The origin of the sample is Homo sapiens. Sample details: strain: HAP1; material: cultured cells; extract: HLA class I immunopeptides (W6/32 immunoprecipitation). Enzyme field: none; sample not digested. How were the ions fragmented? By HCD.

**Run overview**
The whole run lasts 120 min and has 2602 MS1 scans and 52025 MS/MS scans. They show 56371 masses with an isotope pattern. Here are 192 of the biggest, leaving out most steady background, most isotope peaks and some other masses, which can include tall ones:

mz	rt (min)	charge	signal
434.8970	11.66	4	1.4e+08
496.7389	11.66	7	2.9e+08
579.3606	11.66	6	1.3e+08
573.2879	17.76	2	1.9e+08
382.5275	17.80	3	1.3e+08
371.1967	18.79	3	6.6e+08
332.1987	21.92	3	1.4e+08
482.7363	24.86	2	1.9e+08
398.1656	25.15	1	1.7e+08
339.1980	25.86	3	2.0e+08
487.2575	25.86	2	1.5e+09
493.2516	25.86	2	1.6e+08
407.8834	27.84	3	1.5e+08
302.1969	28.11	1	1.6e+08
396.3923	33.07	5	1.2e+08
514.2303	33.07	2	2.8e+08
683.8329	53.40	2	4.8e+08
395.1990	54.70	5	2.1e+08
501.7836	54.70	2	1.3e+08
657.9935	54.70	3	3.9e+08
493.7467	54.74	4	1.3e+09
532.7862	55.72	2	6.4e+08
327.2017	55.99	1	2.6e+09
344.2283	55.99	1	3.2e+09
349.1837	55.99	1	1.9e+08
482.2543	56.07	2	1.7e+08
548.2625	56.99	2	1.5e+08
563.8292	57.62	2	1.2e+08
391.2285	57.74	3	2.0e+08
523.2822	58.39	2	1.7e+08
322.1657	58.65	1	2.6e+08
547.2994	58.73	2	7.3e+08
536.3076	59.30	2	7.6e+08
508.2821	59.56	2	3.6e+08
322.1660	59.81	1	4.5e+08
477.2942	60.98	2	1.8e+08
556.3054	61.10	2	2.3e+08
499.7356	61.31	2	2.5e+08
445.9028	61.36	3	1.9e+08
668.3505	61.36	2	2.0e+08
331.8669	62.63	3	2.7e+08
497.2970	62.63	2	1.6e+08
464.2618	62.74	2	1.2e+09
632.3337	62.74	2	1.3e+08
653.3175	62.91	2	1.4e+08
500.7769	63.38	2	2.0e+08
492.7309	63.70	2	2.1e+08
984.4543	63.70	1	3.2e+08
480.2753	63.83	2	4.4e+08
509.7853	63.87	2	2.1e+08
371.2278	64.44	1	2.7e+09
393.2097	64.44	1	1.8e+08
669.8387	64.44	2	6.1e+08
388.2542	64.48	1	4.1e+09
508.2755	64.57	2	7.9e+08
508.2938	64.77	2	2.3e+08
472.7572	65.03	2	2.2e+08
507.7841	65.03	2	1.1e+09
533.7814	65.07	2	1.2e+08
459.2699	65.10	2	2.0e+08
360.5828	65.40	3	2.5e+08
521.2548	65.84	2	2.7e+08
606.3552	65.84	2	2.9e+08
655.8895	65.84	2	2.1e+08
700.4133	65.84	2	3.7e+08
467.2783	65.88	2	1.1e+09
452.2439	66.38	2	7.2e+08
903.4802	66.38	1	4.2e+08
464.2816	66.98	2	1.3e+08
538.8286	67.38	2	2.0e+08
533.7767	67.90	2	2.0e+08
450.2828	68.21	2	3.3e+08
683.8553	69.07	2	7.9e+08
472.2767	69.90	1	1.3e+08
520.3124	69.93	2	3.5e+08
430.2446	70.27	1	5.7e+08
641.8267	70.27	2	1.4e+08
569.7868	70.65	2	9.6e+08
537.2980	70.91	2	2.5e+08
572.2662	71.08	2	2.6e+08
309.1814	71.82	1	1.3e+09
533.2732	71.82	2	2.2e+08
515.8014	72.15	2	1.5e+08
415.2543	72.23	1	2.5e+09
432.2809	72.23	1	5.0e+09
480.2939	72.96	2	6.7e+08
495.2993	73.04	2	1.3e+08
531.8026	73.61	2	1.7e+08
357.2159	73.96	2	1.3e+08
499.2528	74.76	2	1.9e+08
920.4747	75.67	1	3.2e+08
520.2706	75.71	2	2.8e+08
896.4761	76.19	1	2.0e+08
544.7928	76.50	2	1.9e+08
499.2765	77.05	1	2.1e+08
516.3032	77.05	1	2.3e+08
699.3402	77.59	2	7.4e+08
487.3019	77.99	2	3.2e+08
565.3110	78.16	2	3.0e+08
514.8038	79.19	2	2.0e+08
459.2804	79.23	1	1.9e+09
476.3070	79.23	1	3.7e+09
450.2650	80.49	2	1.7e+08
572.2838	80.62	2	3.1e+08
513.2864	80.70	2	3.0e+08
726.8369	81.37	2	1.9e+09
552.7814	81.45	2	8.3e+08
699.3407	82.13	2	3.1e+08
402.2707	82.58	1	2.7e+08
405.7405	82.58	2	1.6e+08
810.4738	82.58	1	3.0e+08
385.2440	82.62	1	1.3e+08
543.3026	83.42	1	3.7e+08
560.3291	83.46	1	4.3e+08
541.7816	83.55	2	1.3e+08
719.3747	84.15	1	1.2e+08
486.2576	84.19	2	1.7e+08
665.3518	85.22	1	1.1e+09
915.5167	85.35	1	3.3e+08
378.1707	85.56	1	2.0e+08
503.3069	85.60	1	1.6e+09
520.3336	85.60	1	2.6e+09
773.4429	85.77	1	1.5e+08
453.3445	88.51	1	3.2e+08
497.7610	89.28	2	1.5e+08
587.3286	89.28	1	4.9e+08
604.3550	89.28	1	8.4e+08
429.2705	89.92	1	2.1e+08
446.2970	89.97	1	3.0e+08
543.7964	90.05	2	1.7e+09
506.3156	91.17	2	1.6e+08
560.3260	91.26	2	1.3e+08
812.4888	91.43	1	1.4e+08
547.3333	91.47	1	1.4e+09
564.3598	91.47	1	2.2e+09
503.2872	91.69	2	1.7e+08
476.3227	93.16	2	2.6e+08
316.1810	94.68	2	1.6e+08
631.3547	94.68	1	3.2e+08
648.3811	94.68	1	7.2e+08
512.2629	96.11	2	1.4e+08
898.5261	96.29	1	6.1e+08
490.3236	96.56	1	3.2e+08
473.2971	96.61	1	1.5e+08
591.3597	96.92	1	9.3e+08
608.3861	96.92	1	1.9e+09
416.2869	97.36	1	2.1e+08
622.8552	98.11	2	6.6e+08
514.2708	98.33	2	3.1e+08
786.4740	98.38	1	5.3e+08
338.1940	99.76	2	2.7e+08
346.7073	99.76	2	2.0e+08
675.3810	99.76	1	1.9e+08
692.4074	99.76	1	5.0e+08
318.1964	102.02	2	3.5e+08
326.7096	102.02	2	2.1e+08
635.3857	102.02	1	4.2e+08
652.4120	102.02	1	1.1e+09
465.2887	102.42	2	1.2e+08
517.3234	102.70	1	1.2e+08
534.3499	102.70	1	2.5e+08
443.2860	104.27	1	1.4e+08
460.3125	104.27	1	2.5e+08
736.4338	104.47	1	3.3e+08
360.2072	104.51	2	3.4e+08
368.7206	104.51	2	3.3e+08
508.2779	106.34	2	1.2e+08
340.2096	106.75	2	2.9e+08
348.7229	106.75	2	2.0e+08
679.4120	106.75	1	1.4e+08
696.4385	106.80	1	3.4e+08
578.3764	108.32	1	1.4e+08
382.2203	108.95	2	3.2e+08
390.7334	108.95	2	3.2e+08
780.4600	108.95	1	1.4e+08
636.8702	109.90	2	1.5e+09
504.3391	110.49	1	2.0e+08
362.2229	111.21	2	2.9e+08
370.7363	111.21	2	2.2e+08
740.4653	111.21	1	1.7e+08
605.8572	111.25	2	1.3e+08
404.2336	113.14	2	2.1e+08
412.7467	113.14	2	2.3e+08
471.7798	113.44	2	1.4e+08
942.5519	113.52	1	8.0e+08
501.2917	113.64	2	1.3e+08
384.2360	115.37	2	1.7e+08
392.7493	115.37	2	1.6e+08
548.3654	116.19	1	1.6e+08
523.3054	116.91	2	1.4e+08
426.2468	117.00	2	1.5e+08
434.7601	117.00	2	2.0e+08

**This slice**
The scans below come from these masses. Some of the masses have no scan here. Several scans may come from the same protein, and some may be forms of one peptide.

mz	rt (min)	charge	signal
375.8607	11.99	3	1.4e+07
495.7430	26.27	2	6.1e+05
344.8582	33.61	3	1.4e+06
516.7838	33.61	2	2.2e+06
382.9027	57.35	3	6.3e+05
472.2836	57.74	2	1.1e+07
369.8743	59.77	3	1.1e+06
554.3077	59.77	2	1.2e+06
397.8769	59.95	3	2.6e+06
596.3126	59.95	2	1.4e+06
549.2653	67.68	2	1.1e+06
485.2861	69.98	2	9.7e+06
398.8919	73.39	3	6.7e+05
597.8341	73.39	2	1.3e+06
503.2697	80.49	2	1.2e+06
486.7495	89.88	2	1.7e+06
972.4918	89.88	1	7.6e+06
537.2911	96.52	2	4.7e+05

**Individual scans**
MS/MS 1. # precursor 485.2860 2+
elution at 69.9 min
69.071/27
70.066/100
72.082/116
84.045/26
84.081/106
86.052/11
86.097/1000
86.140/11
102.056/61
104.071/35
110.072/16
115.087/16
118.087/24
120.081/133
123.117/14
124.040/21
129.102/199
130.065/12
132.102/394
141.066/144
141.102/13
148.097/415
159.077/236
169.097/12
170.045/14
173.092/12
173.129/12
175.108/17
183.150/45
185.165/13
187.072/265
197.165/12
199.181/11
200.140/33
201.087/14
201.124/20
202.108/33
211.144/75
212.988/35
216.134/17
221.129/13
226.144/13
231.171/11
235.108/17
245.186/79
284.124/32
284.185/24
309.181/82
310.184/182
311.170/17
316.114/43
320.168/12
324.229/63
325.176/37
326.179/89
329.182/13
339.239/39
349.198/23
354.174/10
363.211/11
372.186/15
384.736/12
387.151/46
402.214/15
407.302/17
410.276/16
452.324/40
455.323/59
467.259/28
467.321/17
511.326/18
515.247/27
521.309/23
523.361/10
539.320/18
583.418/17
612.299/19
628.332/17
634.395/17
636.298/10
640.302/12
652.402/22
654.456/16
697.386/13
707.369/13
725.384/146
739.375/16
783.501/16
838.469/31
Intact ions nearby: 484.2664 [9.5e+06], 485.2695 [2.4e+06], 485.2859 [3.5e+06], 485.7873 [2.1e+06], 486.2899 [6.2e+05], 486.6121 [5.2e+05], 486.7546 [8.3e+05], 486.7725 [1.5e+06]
Rank 1: GEEAKPIIL 99%
Assignments: imm L/I at 86.097; y1+ at 132.102; b2+ at 187.072; a2+ at 159.077; b7+ at 725.384; imm K-NH3 at 84.081; imm P at 70.066; y2+ at 245.186; internal PI at 211.144; internal PII at 324.229; imm E at 102.056; y4+ at 455.323; b4+ at 387.151; internal PI-CO at 183.150; b3+ at 316.114; internal KPII at 452.324; internal KPI at 339.239; internal AK at 200.140; b8+ at 838.469; b5+ at 515.247; imm E-H2O at 84.045; b6+ at 612.299; internal EAK-H2O at 311.170; y5+ at 583.418; internal AKPI at 410.276; y7+ at 783.501; y6+ at 654.456; internal EA at 201.087; internal EAK at 329.182; a7+ at 697.386; b7-H2O+ at 707.369; internal EA-CO at 173.092

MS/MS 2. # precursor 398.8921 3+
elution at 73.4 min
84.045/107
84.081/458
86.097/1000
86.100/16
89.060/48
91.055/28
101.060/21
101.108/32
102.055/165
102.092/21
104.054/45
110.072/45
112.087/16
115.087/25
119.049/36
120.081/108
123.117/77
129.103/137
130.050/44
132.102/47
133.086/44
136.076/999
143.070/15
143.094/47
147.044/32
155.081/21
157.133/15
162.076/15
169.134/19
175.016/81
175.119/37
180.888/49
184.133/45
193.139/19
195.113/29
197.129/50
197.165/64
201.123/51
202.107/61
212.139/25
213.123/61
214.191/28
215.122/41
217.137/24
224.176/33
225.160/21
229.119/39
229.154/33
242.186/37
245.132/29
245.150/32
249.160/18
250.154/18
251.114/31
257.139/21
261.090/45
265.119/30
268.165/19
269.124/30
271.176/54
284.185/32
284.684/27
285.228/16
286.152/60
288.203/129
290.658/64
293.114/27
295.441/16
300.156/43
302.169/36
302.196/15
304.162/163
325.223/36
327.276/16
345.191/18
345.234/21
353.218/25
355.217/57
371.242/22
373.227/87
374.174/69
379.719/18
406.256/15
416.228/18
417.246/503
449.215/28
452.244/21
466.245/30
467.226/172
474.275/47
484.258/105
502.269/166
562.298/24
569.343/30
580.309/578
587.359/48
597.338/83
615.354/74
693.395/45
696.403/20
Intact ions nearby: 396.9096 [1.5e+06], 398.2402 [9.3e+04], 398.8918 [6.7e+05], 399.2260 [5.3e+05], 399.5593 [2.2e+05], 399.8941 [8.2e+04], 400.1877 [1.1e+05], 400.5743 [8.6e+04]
Rank 1: KLMELYERL 99%
Assignments: imm L/I at 86.097; imm Y at 136.076; y4+ at 580.309; y3+ at 417.246; imm K-NH3 at 84.081; b4+ at 502.269; imm E at 102.055; y2+ at 288.203; imm E-H2O at 84.045; b4-H2O+ at 484.258; b3+ at 373.227; b5-H2O+ at 597.338; b5+ at 615.354; internal LME at 374.174; y4++ at 290.658; internal ER at 286.152; b3-H2O+ at 355.217; y2-NH3+ at 271.176; a5+ at 587.359; y1+ at 132.102; a4+ at 474.275; y5+ at 693.395; imm M at 104.054; internal ME at 261.090; b2+ at 242.186; b2-H2O+ at 224.176; a1+ at 101.108; internal YE-CO at 265.119; internal LM at 245.132; internal YER at 449.215; a2+ at 214.191; internal YE at 293.114; y4-H2O+ at 562.298; internal LM-CO at 217.137; b2-NH3+ at 225.160; a3+ at 345.234; imm R-NH3 at 112.087

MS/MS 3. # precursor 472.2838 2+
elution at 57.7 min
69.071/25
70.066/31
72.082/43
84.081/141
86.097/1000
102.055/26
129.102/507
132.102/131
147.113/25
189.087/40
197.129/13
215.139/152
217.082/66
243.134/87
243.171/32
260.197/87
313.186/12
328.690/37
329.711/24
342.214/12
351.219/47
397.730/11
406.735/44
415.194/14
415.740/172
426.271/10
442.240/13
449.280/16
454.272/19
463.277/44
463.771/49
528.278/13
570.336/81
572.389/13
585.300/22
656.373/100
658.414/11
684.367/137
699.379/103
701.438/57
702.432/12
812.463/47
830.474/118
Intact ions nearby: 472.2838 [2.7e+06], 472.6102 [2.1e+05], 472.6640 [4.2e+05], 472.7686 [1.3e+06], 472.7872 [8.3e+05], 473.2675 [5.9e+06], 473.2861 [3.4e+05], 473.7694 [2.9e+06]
Rank 1: IEERGVKL 99%
Assignments: imm L/I at 86.097; y7++ at 415.740; a2+ at 215.139; imm K-NH3 at 84.081; b6+ at 684.367; y1+ at 132.102; y7+ at 830.474; a6+ at 656.373; y2+ at 260.197; b2+ at 243.134; y6+ at 701.438; prec-NH3++ at 463.771; b7+ at 812.463; y6++ at 351.219; prec-H2O++ at 463.277; b7++ at 406.735; imm V at 72.082; y2-NH3+ at 243.171; imm E at 102.055; b5+ at 585.300; internal EER at 415.194; y5+ at 572.389; b4+ at 528.278; internal ERGV at 442.240; y6-H2O++ at 342.214; b7-H2O++ at 397.730

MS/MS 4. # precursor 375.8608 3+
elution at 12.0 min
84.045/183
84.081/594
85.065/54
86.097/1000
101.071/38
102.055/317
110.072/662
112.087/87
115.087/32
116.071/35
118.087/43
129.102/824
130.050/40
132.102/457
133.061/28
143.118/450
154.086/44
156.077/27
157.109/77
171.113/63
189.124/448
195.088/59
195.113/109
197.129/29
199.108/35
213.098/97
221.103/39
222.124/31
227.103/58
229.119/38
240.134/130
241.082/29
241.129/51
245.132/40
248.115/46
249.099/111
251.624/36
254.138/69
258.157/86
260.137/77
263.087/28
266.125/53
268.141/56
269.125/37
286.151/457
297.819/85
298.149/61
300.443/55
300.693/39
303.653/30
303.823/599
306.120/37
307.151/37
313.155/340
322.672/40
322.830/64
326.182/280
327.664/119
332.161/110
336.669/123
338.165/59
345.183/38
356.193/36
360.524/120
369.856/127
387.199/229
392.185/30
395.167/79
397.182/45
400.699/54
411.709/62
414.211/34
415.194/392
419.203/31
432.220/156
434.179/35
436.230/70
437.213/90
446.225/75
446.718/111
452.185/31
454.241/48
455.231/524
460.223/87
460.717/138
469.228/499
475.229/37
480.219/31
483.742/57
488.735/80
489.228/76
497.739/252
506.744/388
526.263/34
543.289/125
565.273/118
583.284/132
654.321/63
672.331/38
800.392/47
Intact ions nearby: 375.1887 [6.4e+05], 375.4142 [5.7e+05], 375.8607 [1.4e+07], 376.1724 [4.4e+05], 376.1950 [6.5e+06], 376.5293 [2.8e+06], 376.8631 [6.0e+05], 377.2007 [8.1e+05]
Rank 1: REEKEQHGL 99%
Assignments: imm L/I at 86.097; imm H at 110.072; imm K-NH3 at 84.081; b7++ at 469.228; y1+ at 132.102; b2+ at 286.151; y2+ at 189.124; b3+ at 415.194; imm E at 102.055; y3+ at 326.182; b8++ at 497.739; a3+ at 387.199; imm E-H2O at 84.045; b7-NH3++ at 460.717; y5+ at 583.284; prec-H2O+++ at 369.856; b4+ at 543.289; b5++ at 336.669; b5-H2O++ at 327.664; y5-H2O+ at 565.273; y4-NH3+ at 437.213; imm R-NH3 at 112.087; b7-H2O++ at 460.223; a2+ at 258.157; b8-H2O++ at 488.735; internal EQH at 395.167; b8-NH3++ at 489.228; y4-H2O+ at 436.230; y2-H2O+ at 171.113; b5-H2O+ at 654.321; y7-H2O++ at 411.709; internal HG at 195.088; b2-H2O+ at 268.141; b6++ at 400.699; internal QH at 266.125; y4+ at 454.241; b6+ at 800.392; b3-H2O+ at 397.182; b5+ at 672.331; imm Q at 101.071; b2-NH3+ at 269.125; y6++ at 356.193; b4-NH3+ at 526.263; b6-NH3++ at 392.185

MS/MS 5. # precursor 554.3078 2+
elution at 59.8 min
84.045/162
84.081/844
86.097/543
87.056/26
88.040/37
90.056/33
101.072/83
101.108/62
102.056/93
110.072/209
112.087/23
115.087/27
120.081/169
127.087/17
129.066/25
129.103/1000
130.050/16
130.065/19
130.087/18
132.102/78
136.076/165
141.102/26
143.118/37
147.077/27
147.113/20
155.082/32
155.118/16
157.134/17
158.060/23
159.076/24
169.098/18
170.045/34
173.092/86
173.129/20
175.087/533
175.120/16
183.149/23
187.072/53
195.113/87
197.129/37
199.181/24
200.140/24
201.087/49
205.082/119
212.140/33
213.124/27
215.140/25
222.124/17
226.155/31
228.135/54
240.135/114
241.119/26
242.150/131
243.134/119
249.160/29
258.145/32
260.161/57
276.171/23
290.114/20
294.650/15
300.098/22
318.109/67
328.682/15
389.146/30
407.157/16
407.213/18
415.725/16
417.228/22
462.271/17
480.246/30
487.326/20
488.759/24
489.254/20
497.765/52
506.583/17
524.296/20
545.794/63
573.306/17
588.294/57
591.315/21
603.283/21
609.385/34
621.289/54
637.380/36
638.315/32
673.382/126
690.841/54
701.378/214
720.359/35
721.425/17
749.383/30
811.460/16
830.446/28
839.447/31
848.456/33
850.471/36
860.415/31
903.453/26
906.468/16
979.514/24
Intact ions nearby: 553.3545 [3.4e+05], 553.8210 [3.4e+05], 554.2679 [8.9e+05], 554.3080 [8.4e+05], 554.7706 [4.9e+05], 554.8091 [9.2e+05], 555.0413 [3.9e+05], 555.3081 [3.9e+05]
Rank 1: KEESFKVQL 99%
Assignments: imm K-NH3 at 84.081; imm L/I at 86.097; imm F at 120.081; imm E-H2O at 84.045; y2-H2O+ at 242.150; y2-NH3+ at 243.134; b2-H2O+ at 240.135; imm E at 102.056; imm Q at 101.072; y1+ at 132.102; prec-NH3++ at 545.794; a1+ at 101.108; y2+ at 260.161; b5+ at 621.289; y7+ at 850.471; b7+ at 848.456; b2+ at 258.145; b8-NH3++ at 480.246; b6+ at 749.383; b7-H2O+ at 830.446; b2-NH3+ at 241.119; y8+ at 979.514; b8++ at 488.759; y7-NH3++ at 417.228; b5-H2O+ at 603.283; y4+ at 487.326; y6+ at 721.425; internal SFKV at 462.271; b7-H2O++ at 415.725

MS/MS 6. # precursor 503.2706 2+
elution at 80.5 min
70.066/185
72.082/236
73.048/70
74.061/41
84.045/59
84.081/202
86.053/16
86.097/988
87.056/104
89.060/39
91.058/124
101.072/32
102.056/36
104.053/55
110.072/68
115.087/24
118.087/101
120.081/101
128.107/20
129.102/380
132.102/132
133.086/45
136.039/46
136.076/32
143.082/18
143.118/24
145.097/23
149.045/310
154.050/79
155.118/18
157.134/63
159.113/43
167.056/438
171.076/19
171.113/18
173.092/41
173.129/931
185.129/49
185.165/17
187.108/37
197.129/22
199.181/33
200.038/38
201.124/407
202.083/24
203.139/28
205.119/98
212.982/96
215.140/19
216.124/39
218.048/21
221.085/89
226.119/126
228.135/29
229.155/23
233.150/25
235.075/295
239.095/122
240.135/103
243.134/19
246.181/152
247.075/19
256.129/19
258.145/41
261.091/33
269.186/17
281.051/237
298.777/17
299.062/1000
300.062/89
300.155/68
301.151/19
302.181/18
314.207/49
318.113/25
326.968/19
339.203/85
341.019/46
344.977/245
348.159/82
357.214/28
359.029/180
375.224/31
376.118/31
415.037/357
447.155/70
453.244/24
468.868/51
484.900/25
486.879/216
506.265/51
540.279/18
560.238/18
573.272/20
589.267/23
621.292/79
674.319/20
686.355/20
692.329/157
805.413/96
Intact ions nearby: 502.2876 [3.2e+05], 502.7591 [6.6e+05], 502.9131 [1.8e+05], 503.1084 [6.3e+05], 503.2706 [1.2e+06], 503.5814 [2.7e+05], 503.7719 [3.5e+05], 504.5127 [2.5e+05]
Rank 1: SLIADMEKV 99%
Assignments: imm L/I at 86.097; a2+ at 173.129; b2+ at 201.124; imm V at 72.082; imm K-NH3 at 84.081; y6+ at 692.329; y2+ at 246.181; y1+ at 118.087; y7+ at 805.413; y5+ at 621.292; internal ADME at 447.155; internal IAD at 300.155; imm E-H2O at 84.045; imm M at 104.053; y4+ at 506.265; b3+ at 314.207; imm E at 102.056; internal DME at 376.118; y3+ at 375.224; y3-H2O+ at 357.214; internal ADM at 318.113; y2-NH3+ at 229.155; y6-H2O+ at 674.319

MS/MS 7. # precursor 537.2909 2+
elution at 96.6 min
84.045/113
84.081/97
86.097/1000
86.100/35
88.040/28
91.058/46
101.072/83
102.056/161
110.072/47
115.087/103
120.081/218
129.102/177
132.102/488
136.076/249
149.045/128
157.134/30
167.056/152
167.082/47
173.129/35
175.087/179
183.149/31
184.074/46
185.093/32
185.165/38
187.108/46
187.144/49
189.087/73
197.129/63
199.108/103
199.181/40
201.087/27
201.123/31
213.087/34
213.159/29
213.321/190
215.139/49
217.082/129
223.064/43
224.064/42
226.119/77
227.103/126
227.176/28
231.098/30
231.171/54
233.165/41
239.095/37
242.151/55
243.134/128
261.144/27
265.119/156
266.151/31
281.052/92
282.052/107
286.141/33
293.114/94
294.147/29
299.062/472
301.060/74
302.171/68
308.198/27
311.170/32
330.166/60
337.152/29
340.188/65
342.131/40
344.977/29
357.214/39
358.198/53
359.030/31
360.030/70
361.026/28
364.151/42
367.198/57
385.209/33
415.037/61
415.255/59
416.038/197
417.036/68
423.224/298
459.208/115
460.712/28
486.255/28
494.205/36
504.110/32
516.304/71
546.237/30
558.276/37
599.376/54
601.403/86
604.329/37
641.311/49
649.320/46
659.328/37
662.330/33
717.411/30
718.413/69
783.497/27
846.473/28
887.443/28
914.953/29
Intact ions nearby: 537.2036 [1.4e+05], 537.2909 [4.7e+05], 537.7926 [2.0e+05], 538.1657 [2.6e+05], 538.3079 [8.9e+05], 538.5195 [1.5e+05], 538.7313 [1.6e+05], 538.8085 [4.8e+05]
Rank 1: SEIEVTPSVL 99%
Assignments: imm L/I at 86.097; y1+ at 132.102; imm E at 102.056; b2+ at 217.082; b4+ at 459.208; imm E-H2O at 84.045; a2+ at 189.087; y5+ at 516.304; a3+ at 302.171; b3+ at 330.166; y4+ at 415.255; y2+ at 231.171; b6-H2O+ at 641.311; b6+ at 659.328; b5+ at 558.276; internal VTPS at 385.209; internal TPS at 286.141; y2-H2O+ at 213.159

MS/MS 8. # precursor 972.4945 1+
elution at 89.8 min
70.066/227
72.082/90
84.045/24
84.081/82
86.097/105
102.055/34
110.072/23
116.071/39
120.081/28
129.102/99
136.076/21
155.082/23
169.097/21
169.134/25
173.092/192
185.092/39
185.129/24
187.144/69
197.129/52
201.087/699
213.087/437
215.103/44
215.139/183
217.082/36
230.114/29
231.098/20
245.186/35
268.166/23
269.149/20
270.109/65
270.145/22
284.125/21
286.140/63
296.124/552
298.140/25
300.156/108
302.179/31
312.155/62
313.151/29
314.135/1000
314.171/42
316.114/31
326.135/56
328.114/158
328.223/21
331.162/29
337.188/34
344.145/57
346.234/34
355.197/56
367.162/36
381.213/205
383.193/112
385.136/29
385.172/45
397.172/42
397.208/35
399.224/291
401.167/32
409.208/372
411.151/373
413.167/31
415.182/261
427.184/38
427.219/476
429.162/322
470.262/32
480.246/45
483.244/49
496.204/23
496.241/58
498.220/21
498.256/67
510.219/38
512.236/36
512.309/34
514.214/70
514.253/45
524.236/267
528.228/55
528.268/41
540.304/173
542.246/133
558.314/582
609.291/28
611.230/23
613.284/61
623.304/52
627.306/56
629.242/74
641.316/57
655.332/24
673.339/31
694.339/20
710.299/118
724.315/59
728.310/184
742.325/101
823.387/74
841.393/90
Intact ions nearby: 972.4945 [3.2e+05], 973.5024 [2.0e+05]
Rank 1: AEVDPDTIL 99%
Assignments: internal PDT at 314.135; b2+ at 201.087; y5+ at 558.314; internal PDT-H2O at 296.124; internal PDTI at 427.219; internal DPDT at 429.162; b4+ at 415.182; imm P at 70.066; a2+ at 173.092; b7+ at 728.310; y5-H2O+ at 540.304; internal DPD at 328.114; b7-H2O+ at 710.299; b3+ at 300.156; imm L/I at 86.097; imm V at 72.082; b8+ at 841.393; b8-H2O+ at 823.387; internal VDP at 312.155; internal EVD at 344.145; internal EVD-H2O at 326.135; b4-H2O+ at 397.172; internal VDPD at 427.184; b5+ at 512.236; y2+ at 245.186; imm E at 102.055; y3+ at 346.234; y6+ at 673.339; imm E-H2O at 84.045; y6-H2O+ at 655.332; y3-H2O+ at 328.223

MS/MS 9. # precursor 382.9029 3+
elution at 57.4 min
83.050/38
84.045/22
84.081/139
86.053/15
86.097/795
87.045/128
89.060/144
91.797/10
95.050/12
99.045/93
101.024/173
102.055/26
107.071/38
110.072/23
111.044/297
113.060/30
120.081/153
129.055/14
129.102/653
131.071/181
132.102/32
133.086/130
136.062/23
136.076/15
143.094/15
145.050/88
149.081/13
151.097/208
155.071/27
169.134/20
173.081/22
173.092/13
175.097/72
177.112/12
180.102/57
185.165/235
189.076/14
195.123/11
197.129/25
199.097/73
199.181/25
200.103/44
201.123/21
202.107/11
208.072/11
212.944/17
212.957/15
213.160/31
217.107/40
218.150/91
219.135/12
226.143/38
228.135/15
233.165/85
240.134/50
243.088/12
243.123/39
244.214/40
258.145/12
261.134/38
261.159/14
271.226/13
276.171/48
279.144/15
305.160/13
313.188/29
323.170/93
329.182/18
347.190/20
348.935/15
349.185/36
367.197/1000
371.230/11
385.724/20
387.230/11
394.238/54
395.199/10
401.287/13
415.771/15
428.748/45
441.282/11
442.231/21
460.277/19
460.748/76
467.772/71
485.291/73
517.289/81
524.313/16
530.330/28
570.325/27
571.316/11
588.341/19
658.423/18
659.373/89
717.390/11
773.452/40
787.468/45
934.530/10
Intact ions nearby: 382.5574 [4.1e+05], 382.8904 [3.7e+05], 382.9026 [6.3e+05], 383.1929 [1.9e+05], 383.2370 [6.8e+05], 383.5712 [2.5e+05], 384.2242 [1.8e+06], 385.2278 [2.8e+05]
Rank 1: VLFKAQLEKA 99%
Assignments: imm L/I at 86.097; a2+ at 185.165; imm F at 120.081; imm K-NH3 at 84.081; y2+ at 218.150; y6+ at 659.373; y8++ at 467.772; y7++ at 394.238; y7+ at 787.468; b2+ at 213.160; internal AQL at 313.188; y5-H2O+ at 570.325; imm E at 102.055; imm E-H2O at 84.045; internal AQLE at 442.231; y2-NH3+ at 201.123; y7-NH3++ at 385.724; y3+ at 347.190; y4+ at 460.277; y5+ at 588.341; y3-H2O+ at 329.182; y9++ at 524.313; internal LEK at 371.230; internal KAQL at 441.282; y8+ at 934.530

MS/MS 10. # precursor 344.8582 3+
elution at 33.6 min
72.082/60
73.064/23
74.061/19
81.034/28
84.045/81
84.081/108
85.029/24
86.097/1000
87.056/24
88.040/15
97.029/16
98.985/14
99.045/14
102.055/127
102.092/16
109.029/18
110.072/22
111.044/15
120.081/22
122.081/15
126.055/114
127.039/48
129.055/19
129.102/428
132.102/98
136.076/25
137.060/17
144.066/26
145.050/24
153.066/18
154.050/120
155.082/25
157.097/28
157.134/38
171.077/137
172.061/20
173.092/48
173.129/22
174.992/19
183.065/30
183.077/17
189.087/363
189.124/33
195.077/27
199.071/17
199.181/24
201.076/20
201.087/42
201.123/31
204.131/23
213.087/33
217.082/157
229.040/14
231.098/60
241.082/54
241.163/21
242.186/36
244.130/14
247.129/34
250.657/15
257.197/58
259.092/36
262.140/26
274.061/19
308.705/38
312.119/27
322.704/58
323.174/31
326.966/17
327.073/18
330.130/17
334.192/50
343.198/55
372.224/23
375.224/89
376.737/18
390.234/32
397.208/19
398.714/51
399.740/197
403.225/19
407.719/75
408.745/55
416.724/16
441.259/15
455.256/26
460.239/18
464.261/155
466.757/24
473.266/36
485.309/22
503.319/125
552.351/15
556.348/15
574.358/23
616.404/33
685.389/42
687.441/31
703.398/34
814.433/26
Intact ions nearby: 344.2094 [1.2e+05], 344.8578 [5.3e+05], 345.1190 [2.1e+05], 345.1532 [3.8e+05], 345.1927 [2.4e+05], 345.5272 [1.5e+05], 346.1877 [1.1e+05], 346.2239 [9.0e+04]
Rank 1: SEEAIKKDL 99%
Assignments: imm L/I at 86.097; a2+ at 189.087; y7-H2O++ at 399.740; b2+ at 217.082; y8-H2O++ at 464.261; imm E at 102.055; y4+ at 503.319; imm K-NH3 at 84.081; y1+ at 132.102; y3+ at 375.224; imm E-H2O at 84.045; internal EE-CO at 231.098; internal KK at 257.197; y7++ at 408.745; internal EE-H2O at 241.082; internal EA-CO at 173.092; internal EA at 201.087; y5++ at 308.705; y8++ at 473.266; internal IK at 242.186; internal EE at 259.092; y2+ at 247.129; y5+ at 616.404; y6+ at 687.441; internal EEA-H2O at 312.119; internal KKD at 372.224; y4-H2O+ at 485.309; internal EEA at 330.130; b2-H2O+ at 199.071; internal EA-H2O at 183.077; imm D at 88.040; internal KD at 244.130

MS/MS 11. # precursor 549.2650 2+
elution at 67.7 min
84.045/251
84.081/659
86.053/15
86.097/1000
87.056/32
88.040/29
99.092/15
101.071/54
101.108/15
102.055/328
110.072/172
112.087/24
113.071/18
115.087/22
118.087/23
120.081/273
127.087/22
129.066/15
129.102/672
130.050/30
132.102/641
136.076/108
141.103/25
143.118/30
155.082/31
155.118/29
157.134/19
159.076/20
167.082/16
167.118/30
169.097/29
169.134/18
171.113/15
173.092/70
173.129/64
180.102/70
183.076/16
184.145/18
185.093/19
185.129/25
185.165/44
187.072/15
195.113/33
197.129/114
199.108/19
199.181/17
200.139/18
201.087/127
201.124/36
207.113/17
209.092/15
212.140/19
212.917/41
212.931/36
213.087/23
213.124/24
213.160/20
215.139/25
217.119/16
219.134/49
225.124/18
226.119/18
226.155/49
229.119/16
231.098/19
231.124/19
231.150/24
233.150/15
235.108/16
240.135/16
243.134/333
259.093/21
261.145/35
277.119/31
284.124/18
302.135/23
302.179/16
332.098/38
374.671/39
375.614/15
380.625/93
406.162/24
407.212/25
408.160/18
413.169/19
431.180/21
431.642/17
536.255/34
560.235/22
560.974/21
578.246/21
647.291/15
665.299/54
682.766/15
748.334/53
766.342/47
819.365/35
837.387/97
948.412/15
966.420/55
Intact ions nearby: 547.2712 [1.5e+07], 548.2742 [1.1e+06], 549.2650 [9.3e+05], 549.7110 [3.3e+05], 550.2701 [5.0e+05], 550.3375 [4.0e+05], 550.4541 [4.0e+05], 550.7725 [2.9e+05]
Rank 1: KMFEETAEL 99%
Assignments: imm L/I at 86.097; imm K-NH3 at 84.081; y1+ at 132.102; y2-H2O+ at 243.134; imm E at 102.055; imm F at 120.081; imm E-H2O at 84.045; b7+ at 837.387; b8+ at 966.420; b5+ at 665.299; b6-H2O+ at 748.334; b6+ at 766.342; b6-H2O++ at 374.671; b7-H2O+ at 819.365; y2+ at 261.145; b4+ at 536.255; b3+ at 407.212; internal FEE at 406.162; internal ETA at 302.135; internal EETA at 431.180; internal ETA-H2O at 284.124; internal MFE at 408.160; a1+ at 101.108; b5-H2O+ at 647.291; b8-H2O+ at 948.412

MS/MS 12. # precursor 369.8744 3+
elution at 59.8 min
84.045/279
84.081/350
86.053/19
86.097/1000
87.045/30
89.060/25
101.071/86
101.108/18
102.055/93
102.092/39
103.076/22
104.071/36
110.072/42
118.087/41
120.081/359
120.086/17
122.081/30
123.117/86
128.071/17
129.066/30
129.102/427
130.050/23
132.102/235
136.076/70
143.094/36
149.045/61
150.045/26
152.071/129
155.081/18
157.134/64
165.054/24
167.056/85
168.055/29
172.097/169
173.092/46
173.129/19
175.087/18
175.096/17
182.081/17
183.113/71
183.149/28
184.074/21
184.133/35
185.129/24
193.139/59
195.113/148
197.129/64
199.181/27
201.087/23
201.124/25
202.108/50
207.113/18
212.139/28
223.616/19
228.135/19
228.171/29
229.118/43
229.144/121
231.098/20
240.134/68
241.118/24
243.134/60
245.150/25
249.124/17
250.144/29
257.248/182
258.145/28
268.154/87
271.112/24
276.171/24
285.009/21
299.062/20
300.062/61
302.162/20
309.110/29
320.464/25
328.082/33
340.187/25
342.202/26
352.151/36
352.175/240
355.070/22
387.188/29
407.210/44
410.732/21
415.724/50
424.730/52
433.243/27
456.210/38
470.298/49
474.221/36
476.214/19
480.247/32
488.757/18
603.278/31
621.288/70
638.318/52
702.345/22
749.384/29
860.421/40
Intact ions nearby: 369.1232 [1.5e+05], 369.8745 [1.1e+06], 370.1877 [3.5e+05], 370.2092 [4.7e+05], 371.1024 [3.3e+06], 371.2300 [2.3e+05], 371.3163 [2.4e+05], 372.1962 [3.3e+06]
The same neutral mass as scan 5, in a different charge state and at about the same time. Recurring here: that scan's b2+, b5+, b6+, b8++ and y1+.
Rank 1: KEESFKVQL 99%
Assignments: imm L/I at 86.097; imm F at 120.081; imm K-NH3 at 84.081; imm E-H2O at 84.045; y1+ at 132.102; imm E at 102.055; imm Q at 101.071; b5+ at 621.288; b2-H2O+ at 240.134; y2-NH3+ at 243.134; b7++ at 424.730; b7-H2O++ at 415.724; y4-NH3+ at 470.298; b4-H2O+ at 456.210; b4+ at 474.221; b8-NH3++ at 480.247; b5-H2O+ at 603.278; b6+ at 749.384; b3+ at 387.188; b2+ at 258.145; y3-NH3+ at 342.202; b2-NH3+ at 241.118; b8++ at 488.757; a1+ at 101.108

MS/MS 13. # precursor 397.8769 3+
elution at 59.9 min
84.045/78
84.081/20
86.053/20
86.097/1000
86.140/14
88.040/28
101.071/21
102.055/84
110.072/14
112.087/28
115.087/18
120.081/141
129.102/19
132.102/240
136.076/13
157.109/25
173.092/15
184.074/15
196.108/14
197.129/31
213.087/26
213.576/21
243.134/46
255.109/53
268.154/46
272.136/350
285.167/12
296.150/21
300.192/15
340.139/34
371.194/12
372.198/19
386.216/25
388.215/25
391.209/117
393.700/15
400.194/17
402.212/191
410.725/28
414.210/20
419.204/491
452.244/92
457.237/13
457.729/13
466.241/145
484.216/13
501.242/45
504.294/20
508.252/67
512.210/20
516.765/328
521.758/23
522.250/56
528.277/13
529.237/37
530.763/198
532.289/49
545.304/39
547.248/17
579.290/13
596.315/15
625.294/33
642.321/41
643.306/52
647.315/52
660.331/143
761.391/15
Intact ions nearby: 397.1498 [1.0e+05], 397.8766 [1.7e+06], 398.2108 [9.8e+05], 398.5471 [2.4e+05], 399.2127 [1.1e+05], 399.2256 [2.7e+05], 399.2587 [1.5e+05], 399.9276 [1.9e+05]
Rank 1: RDFLDRQEL 99%
Assignments: imm L/I at 86.097; b3+ at 419.204; b2+ at 272.136; y1+ at 132.102; b8++ at 530.763; b6++ at 402.212; b7++ at 466.241; y5+ at 660.331; imm F at 120.081; a3+ at 391.209; imm E at 102.055; imm E-H2O at 84.045; b8-NH3++ at 522.250; b2-NH3+ at 255.109; b5+ at 647.315; y5-NH3+ at 643.306; b4+ at 532.289; y2-H2O+ at 243.134; y5-H2O+ at 642.321; y4+ at 545.304; internal DRQE at 529.237; imm D at 88.040; imm R-NH3 at 112.087; b8-H2O++ at 521.758; imm Q at 101.071; internal RQE at 414.210; a4+ at 504.294; internal DRQ at 400.194; b6-NH3++ at 393.700; y4-NH3+ at 528.277; b7-NH3++ at 457.729; b7-H2O++ at 457.237; y3-H2O+ at 371.194; internal RQ at 285.167

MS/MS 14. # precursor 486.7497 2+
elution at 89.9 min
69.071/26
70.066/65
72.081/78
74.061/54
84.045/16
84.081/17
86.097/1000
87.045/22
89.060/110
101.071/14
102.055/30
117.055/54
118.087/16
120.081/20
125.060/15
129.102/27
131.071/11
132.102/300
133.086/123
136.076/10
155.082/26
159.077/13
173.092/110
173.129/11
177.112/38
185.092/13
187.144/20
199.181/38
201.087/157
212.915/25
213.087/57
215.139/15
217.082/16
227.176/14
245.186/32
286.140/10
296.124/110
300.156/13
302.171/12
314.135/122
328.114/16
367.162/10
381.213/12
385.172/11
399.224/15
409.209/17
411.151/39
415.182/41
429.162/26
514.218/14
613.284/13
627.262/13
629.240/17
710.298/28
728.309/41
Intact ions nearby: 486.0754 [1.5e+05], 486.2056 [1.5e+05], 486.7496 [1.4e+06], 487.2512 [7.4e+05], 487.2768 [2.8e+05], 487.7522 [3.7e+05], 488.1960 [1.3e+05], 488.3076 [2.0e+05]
The same neutral mass as scan 8, in a different charge state and at about the same time. Shared peaks include scan 8's b2+, b3+, b4+, b7+ and y2+.
Rank 1: AEVDPDTIL 95%
Assignments: imm L/I at 86.097; y1+ at 132.102; b2+ at 201.087; a2+ at 173.092; imm V at 72.081; imm P at 70.066; internal DP at 213.087; imm T at 74.061; b4+ at 415.182; b7+ at 728.309; y2+ at 245.186; imm E at 102.055; b7-H2O+ at 710.298; internal DPDT at 429.162; internal TI-CO at 187.144; imm E-H2O at 84.045; internal DPD at 328.114; internal DT at 217.082; internal TI at 215.139; y2-H2O+ at 227.176; b6+ at 627.262; b3+ at 300.156
Probable co-eluting peptide: PSEAEDVLI (2+, m/z 486.75): b2+ at 185.092; b3+ at 314.135; b4+ at 385.172; b5+ at 514.218; b6+ at 629.240

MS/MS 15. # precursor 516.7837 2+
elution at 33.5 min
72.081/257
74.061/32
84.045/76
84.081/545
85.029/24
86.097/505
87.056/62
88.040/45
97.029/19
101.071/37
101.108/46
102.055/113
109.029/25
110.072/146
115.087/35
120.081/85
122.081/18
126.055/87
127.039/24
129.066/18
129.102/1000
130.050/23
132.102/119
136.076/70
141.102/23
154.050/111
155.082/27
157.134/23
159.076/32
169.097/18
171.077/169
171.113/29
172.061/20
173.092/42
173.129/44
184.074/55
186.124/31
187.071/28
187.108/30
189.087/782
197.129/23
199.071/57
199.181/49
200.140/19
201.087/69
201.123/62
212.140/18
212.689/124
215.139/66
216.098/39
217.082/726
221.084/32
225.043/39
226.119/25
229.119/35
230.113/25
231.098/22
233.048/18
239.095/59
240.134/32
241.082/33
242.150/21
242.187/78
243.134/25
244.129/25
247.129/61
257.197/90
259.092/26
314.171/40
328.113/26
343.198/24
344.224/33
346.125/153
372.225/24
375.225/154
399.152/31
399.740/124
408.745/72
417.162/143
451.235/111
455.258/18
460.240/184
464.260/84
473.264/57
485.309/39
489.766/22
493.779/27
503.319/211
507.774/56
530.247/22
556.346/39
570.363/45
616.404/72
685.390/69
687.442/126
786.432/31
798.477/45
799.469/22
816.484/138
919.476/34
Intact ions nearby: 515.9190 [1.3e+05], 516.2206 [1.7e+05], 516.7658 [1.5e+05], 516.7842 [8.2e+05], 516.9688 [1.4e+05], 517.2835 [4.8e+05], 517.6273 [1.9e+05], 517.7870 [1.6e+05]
The same neutral mass as scan 10, at another charge and at about the same time. Shared peaks include scan 10's y1+, y2+, y3+, y4+, y5+, y6+, y7++ and y8++.
Rank 1: SEEAIKKDL 99%
Assignments: a2+ at 189.087; b2+ at 217.082; imm K-NH3 at 84.081; imm L/I at 86.097; y4+ at 503.319; y3+ at 375.225; b3+ at 346.125; b4+ at 417.162; y7+ at 816.484; y6+ at 687.442; y7-H2O++ at 399.740; y1+ at 132.102; imm E at 102.055; b8++ at 451.235; internal KK at 257.197; y8-H2O++ at 464.260; internal IK at 242.187; imm E-H2O at 84.045; y5+ at 616.404; y7++ at 408.745; internal EA at 201.087; y2+ at 247.129; y8++ at 473.264; b2-H2O+ at 199.071; prec-H2O++ at 507.774; imm K at 101.108; imm D at 88.040; y7-H2O+ at 798.477; internal EA-CO at 173.092; internal EAI at 314.171; y4-H2O+ at 485.309; y2-H2O+ at 229.119; internal EE-H2O at 241.082; y6++ at 344.224; b7+ at 786.432; b4-H2O+ at 399.152; b3-H2O+ at 328.113; internal EE at 259.092; internal KD at 244.129; internal KKD at 372.225; b5+ at 530.247; internal EE-CO at 231.098

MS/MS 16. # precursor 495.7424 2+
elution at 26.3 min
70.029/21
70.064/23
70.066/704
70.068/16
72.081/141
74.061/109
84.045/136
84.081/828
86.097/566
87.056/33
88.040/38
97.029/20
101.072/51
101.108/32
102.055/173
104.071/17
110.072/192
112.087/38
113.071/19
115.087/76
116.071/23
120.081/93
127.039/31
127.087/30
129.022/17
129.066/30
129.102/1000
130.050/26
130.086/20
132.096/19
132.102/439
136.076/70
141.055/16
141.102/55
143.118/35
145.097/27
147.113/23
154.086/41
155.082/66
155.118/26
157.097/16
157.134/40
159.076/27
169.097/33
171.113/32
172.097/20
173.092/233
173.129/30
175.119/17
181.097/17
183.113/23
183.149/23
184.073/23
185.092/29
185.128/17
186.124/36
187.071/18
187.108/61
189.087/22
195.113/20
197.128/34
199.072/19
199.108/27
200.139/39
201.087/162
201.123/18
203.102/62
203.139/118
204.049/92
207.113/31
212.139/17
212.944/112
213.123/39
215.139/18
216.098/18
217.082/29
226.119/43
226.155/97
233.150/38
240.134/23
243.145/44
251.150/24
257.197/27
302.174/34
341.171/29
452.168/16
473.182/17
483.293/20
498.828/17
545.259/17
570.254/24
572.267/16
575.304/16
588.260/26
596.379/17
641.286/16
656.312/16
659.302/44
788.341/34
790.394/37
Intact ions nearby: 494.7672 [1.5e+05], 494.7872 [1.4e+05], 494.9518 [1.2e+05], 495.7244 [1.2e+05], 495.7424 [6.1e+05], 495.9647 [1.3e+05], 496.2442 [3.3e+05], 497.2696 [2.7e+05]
Rank 1: AENKESEAL 95%
Assignments: imm K-NH3 at 84.081; imm L/I at 86.097; y1+ at 132.102; a2+ at 173.092; imm E at 102.055; b2+ at 201.087; imm E-H2O at 84.045; y2+ at 203.139; b6+ at 659.302; y7+ at 790.394; b7+ at 788.341; imm N at 87.056; imm K at 101.108; y2-H2O+ at 185.128; b5+ at 572.267; b6-H2O+ at 641.286

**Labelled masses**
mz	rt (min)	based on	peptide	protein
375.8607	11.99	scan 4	REEKEQHGL	EEA1
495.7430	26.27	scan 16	AENKESEAL	ERCC4
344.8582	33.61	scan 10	SEEAIKKDL	VCL
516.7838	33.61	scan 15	SEEAIKKDL	VCL
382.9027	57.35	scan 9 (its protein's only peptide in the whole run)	VLFKAQLEKA	AURKA (rests on one peptide)
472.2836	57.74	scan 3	IEERGVKL	SEPTIN2
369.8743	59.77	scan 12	KEESFKVQL	ADGRV1
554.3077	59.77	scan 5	KEESFKVQL	ADGRV1
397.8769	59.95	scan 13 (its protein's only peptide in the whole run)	RDFLDRQEL	ZNF275 (rests on one peptide)
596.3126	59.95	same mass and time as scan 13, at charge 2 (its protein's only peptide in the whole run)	RDFLDRQEL	ZNF275 (rests on one peptide)
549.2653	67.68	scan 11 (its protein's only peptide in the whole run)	KMFEETAEL	CEP44 (rests on one peptide)
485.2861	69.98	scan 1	GEEAKPIIL	ADGRV1
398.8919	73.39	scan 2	KLMELYERL	ABCF2
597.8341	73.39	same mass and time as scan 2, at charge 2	KLMELYERL	ABCF2
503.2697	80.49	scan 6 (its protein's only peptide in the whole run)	SLIADMEKV	TIGD1 (rests on one peptide)
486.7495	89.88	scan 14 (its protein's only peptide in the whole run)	AEVDPDTIL	POLDIP3 (rests on one peptide)
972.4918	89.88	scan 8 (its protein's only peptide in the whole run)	AEVDPDTIL	POLDIP3 (rests on one peptide)
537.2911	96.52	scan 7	SEIEVTPSVL	PARD3

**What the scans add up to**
- Scans 1, 5 and 12: 2 peptides of Adhesion G-protein coupled receptor V1 (ADGRV1, Q8WXG9). These scans cover residues 1181-1189 and 3617-3625 of its 6306 residues.